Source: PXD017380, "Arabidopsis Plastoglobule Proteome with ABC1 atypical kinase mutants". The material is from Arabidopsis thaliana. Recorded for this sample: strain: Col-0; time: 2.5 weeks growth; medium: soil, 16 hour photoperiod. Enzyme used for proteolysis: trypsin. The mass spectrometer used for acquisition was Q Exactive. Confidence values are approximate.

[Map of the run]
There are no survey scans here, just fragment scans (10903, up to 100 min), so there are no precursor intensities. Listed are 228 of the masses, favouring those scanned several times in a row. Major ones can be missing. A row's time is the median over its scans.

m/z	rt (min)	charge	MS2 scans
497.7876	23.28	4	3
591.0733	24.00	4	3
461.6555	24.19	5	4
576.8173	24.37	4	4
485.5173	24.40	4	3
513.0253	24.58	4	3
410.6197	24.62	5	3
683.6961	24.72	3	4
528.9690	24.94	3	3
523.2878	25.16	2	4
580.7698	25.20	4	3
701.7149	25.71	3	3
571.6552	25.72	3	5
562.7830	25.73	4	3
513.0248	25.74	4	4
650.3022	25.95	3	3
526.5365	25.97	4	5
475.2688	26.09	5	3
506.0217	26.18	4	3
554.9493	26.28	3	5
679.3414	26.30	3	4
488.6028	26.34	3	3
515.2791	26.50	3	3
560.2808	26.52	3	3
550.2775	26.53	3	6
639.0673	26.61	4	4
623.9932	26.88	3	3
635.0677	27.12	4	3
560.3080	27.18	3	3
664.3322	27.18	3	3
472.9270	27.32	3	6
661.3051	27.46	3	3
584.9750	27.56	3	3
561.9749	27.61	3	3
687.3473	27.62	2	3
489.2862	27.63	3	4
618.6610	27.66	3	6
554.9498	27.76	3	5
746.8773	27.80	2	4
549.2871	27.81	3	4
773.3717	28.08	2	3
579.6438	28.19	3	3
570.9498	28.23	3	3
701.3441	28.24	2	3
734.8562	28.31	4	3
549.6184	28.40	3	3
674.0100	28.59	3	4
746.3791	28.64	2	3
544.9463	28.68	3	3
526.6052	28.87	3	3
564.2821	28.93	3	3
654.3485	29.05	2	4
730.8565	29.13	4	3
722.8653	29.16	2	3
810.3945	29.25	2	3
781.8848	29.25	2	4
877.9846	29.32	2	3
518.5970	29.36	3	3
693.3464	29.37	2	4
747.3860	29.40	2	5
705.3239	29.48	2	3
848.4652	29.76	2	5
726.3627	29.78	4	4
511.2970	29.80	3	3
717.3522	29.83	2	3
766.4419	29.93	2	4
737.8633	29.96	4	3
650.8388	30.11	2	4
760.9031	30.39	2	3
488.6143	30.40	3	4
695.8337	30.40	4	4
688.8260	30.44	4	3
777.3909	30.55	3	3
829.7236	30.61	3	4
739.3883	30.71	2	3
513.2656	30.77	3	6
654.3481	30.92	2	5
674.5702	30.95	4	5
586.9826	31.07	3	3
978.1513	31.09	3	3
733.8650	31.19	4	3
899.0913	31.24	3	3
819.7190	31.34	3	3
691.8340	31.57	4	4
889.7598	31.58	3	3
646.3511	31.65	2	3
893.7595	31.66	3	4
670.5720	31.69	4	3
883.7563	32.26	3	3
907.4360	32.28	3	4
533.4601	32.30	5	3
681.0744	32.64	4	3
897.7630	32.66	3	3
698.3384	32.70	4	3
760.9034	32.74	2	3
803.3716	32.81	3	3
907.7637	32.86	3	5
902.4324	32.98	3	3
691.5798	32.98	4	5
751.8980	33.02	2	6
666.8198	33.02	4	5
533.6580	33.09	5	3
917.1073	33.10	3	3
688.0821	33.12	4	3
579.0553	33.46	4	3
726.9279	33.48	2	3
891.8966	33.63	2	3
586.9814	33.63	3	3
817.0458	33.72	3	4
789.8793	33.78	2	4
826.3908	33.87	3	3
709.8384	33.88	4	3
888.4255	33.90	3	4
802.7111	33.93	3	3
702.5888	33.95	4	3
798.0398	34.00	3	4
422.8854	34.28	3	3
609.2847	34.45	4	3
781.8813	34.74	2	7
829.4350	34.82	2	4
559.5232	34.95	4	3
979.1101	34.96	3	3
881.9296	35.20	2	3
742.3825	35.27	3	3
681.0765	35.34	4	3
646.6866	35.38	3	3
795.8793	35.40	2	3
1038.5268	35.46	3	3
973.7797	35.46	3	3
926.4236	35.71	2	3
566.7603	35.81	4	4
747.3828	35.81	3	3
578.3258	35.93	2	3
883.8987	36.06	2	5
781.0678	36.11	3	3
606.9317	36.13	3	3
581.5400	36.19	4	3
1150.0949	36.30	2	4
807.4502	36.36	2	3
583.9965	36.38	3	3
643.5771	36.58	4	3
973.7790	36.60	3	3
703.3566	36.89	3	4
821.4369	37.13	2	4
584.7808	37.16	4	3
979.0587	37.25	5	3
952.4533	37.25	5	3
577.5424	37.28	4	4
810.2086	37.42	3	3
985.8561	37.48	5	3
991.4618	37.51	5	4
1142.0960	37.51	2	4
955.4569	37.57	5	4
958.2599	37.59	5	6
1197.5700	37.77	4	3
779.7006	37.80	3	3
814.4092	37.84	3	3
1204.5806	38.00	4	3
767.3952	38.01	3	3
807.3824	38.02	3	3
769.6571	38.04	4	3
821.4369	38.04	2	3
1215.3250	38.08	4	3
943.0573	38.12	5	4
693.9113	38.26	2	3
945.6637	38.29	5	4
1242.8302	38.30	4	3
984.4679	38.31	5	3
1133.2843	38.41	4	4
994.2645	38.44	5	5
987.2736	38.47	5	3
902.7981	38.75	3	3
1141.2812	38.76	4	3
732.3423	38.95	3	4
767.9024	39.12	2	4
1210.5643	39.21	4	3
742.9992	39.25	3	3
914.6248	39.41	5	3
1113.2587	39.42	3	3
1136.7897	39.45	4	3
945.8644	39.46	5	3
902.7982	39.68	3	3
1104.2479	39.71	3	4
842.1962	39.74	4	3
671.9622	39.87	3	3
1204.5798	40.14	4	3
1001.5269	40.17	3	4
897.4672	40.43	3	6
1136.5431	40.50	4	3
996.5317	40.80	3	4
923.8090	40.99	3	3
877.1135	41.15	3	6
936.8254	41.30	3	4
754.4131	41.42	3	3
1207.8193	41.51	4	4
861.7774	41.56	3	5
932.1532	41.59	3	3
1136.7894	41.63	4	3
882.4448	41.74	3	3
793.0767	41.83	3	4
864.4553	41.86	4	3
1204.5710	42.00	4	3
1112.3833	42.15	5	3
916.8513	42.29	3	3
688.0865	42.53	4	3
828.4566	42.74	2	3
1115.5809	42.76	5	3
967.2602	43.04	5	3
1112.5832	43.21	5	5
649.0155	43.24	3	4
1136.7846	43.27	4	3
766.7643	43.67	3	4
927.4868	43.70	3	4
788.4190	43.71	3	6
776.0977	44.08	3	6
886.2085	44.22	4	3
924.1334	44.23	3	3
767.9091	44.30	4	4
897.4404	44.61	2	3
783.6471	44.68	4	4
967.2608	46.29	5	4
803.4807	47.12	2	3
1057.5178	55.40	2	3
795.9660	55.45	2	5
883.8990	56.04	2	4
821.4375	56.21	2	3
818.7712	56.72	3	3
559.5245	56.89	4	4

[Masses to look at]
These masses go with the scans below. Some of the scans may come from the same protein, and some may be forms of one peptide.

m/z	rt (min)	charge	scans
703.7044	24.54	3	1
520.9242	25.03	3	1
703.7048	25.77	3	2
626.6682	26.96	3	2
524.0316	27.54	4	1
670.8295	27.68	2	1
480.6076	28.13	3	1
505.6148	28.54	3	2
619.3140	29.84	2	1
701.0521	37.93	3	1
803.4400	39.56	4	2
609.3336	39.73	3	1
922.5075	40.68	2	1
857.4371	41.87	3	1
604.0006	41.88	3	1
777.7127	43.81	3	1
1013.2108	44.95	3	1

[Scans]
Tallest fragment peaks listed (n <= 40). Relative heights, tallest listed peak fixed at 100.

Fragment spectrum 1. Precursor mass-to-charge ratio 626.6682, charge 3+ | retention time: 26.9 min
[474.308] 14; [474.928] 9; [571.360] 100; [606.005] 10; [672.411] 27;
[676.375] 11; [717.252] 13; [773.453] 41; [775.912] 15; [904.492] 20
Ion assignments: y4 (474.308), y5 +P (571.360), y6 +T (672.411), y7 +T (773.453), y8 +M (904.492)
Possible sequences:
  NTIKEKMEMTTPVVTR - very likely

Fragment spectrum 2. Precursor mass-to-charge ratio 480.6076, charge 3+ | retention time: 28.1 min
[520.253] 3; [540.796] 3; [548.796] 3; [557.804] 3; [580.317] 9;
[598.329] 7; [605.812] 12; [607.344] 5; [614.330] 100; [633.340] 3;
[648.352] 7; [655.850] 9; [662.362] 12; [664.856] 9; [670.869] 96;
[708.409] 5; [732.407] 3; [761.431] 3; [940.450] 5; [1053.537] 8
Ion assignments: y4 (580.317), y5 +K (708.409), y8^2 +RTD (540.796), y9^2 +F (614.330), y10^2 +L (670.869), b6 (732.407), b10^2 (633.340), y9-17^2 (605.812), y10-17^2 (662.362), internal FRTD (520.253)
Possible sequences:
  VLFRTDKYEIR - near certain

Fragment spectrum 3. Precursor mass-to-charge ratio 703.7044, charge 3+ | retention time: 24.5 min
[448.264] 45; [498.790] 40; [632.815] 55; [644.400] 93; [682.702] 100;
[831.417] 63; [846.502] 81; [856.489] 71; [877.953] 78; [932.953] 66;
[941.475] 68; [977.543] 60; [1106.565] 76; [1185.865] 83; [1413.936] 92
Ion assignments: y6 (644.400), y8 +TT (846.502), y9 +M (977.543), y10 +E (1106.565), y17^2 (941.475), b8 (856.489), b15^2 (831.417), y17-17^2 (932.953)
Possible sequences:
  KVQSVGEKM(ox)EMTTPVITSK - very likely

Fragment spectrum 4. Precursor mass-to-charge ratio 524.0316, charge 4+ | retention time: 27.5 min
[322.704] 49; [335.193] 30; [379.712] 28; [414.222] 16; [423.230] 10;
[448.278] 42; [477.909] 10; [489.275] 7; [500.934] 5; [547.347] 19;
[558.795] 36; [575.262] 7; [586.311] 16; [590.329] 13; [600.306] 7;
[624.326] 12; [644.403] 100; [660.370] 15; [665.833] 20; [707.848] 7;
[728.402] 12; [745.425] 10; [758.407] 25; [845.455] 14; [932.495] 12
Ion assignments: y3 +TSK (335.193), y4 +I (448.278), y5 +V (547.347), y6 +P (644.403), y6^2 (322.704), y9^2 +MTT (489.275), b7 (728.402), b10^2 +KME (558.795), b12-18^2 (665.833)
Possible sequences:
  KVQSVGEKMEMTTPVITSK - very likely

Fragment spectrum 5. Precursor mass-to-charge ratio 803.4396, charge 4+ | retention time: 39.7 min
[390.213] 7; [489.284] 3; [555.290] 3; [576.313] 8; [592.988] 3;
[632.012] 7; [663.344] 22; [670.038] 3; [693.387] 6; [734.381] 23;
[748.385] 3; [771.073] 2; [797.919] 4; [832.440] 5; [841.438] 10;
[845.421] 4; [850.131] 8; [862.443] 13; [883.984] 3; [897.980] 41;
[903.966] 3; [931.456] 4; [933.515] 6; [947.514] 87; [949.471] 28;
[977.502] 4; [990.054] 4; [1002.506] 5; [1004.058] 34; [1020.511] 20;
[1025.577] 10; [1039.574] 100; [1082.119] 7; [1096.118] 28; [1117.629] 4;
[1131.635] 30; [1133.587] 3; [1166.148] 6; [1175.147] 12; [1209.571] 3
Ion assignments: y3 +SQR (390.213), y4 +V (489.284), y5 +S (576.313), y6 +S (663.344), y7 +A (734.381), y8 +Q (862.443), y9 +S (949.471), y10 +A (1020.511), y11 +L (1133.587), b14^2 (748.385), b15^2 +V (797.919), b16^2 +S (841.438), b17^2 +L (897.980), b18^2 +V (947.514), b18^3 (632.012), b19^2 +L (1004.058), b20^2 +A (1039.574), b20^3 (693.387), b21^2 +L (1096.118), b22^2 +A (1131.635), b23^2 +S (1175.147), b25^3 +QA (850.131), y8-17 (845.421), y9-18 (931.456), y10-18 (1002.506), b16-18^2 (832.440), b23-18^2 (1166.148)
Possible sequences:
  RQPQSPAVSATESRVSLVLALASQASSVSQR - near certain

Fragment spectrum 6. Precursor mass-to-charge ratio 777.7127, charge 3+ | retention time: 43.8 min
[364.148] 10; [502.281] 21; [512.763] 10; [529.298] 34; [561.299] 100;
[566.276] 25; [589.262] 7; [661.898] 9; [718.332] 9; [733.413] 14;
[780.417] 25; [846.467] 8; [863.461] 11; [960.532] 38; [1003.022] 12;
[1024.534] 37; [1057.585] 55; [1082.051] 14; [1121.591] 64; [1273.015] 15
Ion assignments: y4 (566.276), y6 +TL (780.417), y8 +PF (1024.534), y8^2 (512.763), y9 +P (1121.591), y9^2 (561.299), y4-64 (502.281), y8-64 (960.532), y9-64 (1057.585), y9-64^2 (529.298)
Possible sequences:
  DGVSFEVAQYNPPFTLPFM(ox)R - toss-up

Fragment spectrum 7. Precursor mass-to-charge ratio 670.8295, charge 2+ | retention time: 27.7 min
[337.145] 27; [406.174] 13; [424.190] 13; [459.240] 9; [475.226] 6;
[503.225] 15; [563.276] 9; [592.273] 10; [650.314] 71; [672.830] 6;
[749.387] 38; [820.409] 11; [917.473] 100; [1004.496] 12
Ion assignments: y5 (563.276), y6 +S (650.314), y7 +V (749.387), y8 +A (820.409), y9 +P (917.473), y9^2 (459.240), y10 +S (1004.496), b3 +(pyro)-QPQ (337.145), b4 +S (424.190), b6 +PA (592.273), b4-18 (406.174), b5-18 (503.225)
Possible sequences:
  (pyro)-QPQSPAVSATESR - near certain

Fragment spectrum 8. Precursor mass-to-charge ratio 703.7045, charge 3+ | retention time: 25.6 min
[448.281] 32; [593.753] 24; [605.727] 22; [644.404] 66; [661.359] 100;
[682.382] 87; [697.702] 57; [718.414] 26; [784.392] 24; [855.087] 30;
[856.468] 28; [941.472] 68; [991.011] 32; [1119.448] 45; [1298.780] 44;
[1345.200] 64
Ion assignments: y4 (448.281), y6 +PV (644.404), y14^2 (784.392), y17^2 +QSV (941.472), y18^2 +V (991.011), parent-18^3 (697.702)
Possible sequences:
  KVQSVGEKMEM(ox)TTPVITSK - likely
  KVQSVGEKM(ox)EMTTPVITSK - long shot
The doubt is over which residue is modified.

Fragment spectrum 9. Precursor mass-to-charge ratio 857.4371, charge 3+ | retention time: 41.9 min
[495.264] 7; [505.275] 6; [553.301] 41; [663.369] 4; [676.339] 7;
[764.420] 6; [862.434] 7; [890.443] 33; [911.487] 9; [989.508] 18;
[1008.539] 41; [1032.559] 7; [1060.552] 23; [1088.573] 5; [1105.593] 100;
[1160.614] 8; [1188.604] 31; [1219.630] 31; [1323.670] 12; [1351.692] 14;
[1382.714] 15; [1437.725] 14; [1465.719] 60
Ion assignments: y5 (663.369), y6 +T (764.420), y7 +F (911.487), y8 +P (1008.539), y9 +P (1105.593), y9^2 (553.301), y10 +N (1219.630), y11 +Y (1382.714), b8 (890.443), b9 +V (989.508), b9^2 (495.264), b10 +A (1060.552), b11 +Q (1188.604), b12^2 +Y (676.339), b13 +N (1465.719), y9-17 (1088.573), a10 (1032.559), a11 (1160.614), a13 (1437.725)
Possible sequences:
  VRDGVSFEVAQYNPPFTLPFMR - very likely

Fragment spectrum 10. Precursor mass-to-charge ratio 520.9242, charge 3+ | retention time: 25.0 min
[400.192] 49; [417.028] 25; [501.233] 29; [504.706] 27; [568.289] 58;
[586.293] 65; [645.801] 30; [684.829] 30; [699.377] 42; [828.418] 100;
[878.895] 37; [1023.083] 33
Ion assignments: y11^2 (645.801), b3 +RNE (400.192), b5 +VS (586.293), b6 +L (699.377), b7 +E (828.418)
Possible sequences:
  RNEVSLEVENKED - very likely

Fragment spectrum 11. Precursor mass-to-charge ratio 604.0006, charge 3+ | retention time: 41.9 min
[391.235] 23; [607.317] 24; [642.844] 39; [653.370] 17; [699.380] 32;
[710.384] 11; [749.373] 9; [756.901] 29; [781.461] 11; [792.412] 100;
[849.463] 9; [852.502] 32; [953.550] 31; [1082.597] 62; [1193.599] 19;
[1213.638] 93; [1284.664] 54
Ion assignments: y3 +FPK (391.235), y5 +YV (653.370), y6 +K (781.461), y7 +A (852.502), y8 +T (953.550), y9 +E (1082.597), y10 +M (1213.638), y10^2 (607.317), y11 +A (1284.664), y11^2 (642.844), y12^2 +L (699.380), y13^2 +D (756.901), y14^2 +A (792.412), b13^2 (710.384)
Possible sequences:
  LLADLAMETAKYVFPK - near certain

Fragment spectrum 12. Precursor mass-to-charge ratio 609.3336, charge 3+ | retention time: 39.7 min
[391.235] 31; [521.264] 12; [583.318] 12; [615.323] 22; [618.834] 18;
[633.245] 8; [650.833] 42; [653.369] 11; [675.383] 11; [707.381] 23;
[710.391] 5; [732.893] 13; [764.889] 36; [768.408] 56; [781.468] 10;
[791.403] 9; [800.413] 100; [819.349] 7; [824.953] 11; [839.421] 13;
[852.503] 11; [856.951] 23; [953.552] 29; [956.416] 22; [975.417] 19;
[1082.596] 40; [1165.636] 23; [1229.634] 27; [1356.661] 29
Compared with scan 11, the neutral mass is about 16.00 Da heavier. Recurring here: scan 11's y3, y5, y6, y7, y8 and y9. Moved by the same mass, divided by the ion's charge: scan 11's y10 to 1229.634, y10^2 to 615.323, y11^2 to 650.833, y12^2 to 707.381, y13^2 to 764.889.
Ion assignments: y3 +FPK (391.235), y5 +YV (653.369), y6 +K (781.468), y7 +A (852.503), y8 +T (953.552), y9 +E (1082.596), y10 +M(ox) (1229.634), y10^2 (615.323), y11^2 +A (650.833), y12^2 +L (707.381), y13^2 +D (764.889), y14^2 +A (800.413), y15^2 +L (856.951), y10-64 (1165.636), y10-64^2 (583.318), y12-64^2 (675.383), y13-64^2 (732.893), y14-18^2 (791.403), y15-64^2 (824.953)
Possible sequences:
  LLADLAM(ox)ETAKYVFPK - near certain

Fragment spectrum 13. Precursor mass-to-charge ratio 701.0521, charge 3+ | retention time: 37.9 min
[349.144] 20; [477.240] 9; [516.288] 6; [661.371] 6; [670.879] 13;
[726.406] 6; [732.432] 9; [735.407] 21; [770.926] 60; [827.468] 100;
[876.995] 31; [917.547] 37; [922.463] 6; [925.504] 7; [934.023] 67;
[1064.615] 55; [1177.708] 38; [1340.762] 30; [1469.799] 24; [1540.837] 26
Ion assignments: y6 (732.432), y8 +GK (917.547), y9 +F (1064.615), y10 +L (1177.708), y11 +Y (1340.762), y11^2 (670.879), y12 +E (1469.799), y12^2 (735.407), y13 +A (1540.837), y13^2 (770.926), y14^2 +L (827.468), y15^2 +V (876.995), y16^2 +N (934.023), y12-18^2 (726.406), y16-17^2 (925.504)
Possible sequences:
  SFNVLAEYLFGKNTIKEK - near certain

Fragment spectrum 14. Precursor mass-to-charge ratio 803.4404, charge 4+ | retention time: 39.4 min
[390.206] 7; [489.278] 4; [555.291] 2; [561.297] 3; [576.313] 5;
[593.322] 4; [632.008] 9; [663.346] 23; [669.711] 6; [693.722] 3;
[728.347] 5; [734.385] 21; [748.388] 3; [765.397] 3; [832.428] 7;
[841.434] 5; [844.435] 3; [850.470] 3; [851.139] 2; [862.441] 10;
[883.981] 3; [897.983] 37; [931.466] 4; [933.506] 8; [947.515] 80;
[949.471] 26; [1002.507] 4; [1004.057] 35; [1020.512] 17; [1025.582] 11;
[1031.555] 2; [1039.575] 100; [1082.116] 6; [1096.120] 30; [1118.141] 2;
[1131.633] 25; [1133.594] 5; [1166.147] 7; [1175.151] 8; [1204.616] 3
The same precursor as scan 5 and at about the same time. Shared peaks include that scan's y4, y5, y6, y7, y8, y9, y10 and y11.
Ion assignments: y3 +SQR (390.206), y4 +V (489.278), y5 +S (576.313), y6 +S (663.346), y7 +A (734.385), y8 +Q (862.441), y9 +S (949.471), y10 +A (1020.512), y11 +L (1133.594), y12 +A (1204.616), b7 (765.397), b14^2 (748.388), b16^2 +VS (841.434), b16^3 (561.297), b17^2 +L (897.983), b18^2 +V (947.515), b18^3 (632.008), b19^2 +L (1004.057), b19^3 (669.711), b20^2 +A (1039.575), b21^2 +L (1096.120), b22^2 +A (1131.633), b23^2 +S (1175.151), y8-18 (844.435), y9-18 (931.466), y10-18 (1002.507), b9-18 (933.506), b16-18^2 (832.428), b23-18^2 (1166.147)
Possible sequences:
  RQPQSPAVSATESRVSLVLALASQASSVSQR - near certain

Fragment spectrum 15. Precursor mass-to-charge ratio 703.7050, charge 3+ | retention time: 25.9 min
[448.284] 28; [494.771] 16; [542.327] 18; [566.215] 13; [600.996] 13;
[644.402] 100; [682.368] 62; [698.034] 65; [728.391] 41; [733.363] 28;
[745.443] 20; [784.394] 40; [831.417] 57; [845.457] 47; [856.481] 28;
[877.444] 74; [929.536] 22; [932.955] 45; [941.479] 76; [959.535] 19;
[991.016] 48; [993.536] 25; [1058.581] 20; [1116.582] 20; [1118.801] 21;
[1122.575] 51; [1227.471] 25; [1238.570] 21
Same precursor as scan 3. A modification may sit on another residue here, which would move the fragments between the two sites. The peaks in common include scan 3's b8, b15^2, y6 and y17^2.
Ion assignments: y4 (448.284), y6 +PV (644.402), y7 +T (745.443), y9 +M(ox)T (993.536), y10 +E (1122.575), y14^2 (784.394), y16^2 +SV (877.444), y17^2 +Q (941.479), y18^2 +V (991.016), b5 (542.327), b7 +GE (728.391), b8 +K (856.481), b10 +ME (1116.582), b13^2 +M(ox)TT (733.363), b15^2 +PV (831.417), y9-64 (929.536), y10-64 (1058.581), y12-18^2 (682.368), y17-17^2 (932.955), parent-17^3 (698.034)
Possible sequences:
  KVQSVGEKMEM(ox)TTPVITSK - near certain

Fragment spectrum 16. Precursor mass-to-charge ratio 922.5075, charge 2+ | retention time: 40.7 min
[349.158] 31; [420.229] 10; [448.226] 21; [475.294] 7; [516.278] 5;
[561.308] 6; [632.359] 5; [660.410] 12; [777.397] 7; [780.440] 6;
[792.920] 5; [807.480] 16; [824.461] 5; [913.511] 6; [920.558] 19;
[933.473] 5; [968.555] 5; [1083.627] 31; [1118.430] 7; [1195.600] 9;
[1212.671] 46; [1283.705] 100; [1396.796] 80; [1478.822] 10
Relative to scan 13, this peptide measures about 257.13 Da lighter. Moved by the same mass: scan 13's y6 to 475.294 (y4 here), y8 to 660.410 (y6 here), y9 to 807.480 (y7 here), y10 to 920.558 (y8 here), y11 to 1083.627 (y9 here).
Ion assignments: y4 (475.294), y6 +GK (660.410), y7 +F (807.480), y8 +L (920.558), y9 +Y (1083.627), y10 +E (1212.671), y11 +A (1283.705), y12 +L (1396.796), b3 +SFN (349.158), b4 +V (448.226), b5 +L (561.308), b14^2 (792.920), y13-17 (1478.822), a4 (420.229), parent-18^2 (913.511)
Possible sequences:
  SFNVLAEYLFGKNTIK - near certain

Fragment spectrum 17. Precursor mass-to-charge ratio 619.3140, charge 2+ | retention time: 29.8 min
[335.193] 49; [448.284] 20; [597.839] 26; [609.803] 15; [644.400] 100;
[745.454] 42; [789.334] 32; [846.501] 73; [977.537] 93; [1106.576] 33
Against scan 4, the neutral mass is about 855.48 Da lighter. The peaks in common include that scan's y3, y4 and y6.
Ion assignments: y3 +TSK (335.193), y4 +I (448.284), y6 +PV (644.400), y7 +T (745.454), y8 +T (846.501), y9 +M (977.537), y10 +E (1106.576)
Possible sequences:
  MEMTTPVITSK - near certain

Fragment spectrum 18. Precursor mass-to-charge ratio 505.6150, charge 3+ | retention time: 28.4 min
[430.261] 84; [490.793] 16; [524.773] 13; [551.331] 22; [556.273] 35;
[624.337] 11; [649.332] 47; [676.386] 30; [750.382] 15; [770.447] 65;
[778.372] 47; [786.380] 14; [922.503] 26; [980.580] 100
Ion assignments: y4 (430.261), y7 +PKD (770.447), y9 +PL (980.580), y9^2 (490.793), y13^2 (676.386), internal PKDPSV (624.337)
Possible sequences:
  YGSNLPLPKDPSVK - very likely

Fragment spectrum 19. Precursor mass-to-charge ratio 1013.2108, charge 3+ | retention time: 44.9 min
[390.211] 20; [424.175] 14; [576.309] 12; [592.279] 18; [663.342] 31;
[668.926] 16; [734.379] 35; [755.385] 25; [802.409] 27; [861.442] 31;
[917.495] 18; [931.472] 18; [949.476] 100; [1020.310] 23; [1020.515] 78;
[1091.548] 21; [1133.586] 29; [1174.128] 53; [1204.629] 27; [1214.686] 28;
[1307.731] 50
Relative to scan 5, this peptide measures about 173.12 Da lighter. The peaks in common include that scan's y3, y5, y6, y7, y9, y10 and y11. Shifted by that mass, divided by the ion's charge: that scan's b19^2 to 917.495 (b18^2 here).
Ion assignments: y3 +SQR (390.211), y5 +SV (576.309), y6 +S (663.342), y7 +A (734.379), y9 +SQ (949.476), y10 +A (1020.515), y11 +L (1133.586), y12 +A (1204.629), y23^2 (1174.128), y26^2 +PAV (1307.731), b4 (424.175), b6 +PA (592.279), b18^2 (917.495), y9-18 (931.472), b16-18^2 (802.409)
Possible sequences:
  (pyro)-QPQSPAVSATESRVSLVLALASQASSVSQR - very likely

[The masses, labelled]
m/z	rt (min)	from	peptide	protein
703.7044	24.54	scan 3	KVQSVGEKM(ox)EMTTPVITSK	At3g10130
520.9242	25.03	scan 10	RNEVSLEVENKED	At3g10130
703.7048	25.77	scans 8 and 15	KVQSVGEKMEM(ox)TTPVITSK	At3g10130
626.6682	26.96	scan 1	NTIKEKMEMTTPVVTR	At3g10130
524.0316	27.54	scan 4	KVQSVGEKMEMTTPVITSK	At3g10130
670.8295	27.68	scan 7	(pyro)-QPQSPAVSATESR	At3g10130
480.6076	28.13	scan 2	VLFRTDKYEIR	At3g10130
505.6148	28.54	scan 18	YGSNLPLPKDPSVK	At3g10130
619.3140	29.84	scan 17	MEMTTPVITSK	At3g10130
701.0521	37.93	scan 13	SFNVLAEYLFGKNTIKEK	At3g10130
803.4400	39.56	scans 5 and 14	RQPQSPAVSATESRVSLVLALASQASSVSQR	At3g10130
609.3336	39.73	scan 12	LLADLAM(ox)ETAKYVFPK	At3g10130
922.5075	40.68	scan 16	SFNVLAEYLFGKNTIK	At3g10130
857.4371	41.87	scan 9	VRDGVSFEVAQYNPPFTLPFMR	At3g10130
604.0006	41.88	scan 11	LLADLAMETAKYVFPK	At3g10130
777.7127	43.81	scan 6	DGVSFEVAQYNPPFTLPFM(ox)R (uncertain)	At3g10130, if the peptide is right
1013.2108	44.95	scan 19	(pyro)-QPQSPAVSATESRVSLVLALASQASSVSQR	At3g10130

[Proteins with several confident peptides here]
- Scans 1, 2, 3, 4, 5, 7, 8, 9, 10, 11, 12, 13, 14, 15, 16, 17, 18 and 19: 13 peptides of Heme-binding-like protein At3g10130, chloroplastic (At3g10130, Q9SR77). These scans cover residues 50-96, 121-131, 157-203, 220-233 and 275-309 of its 309 residues. Scan 6 may belong here too.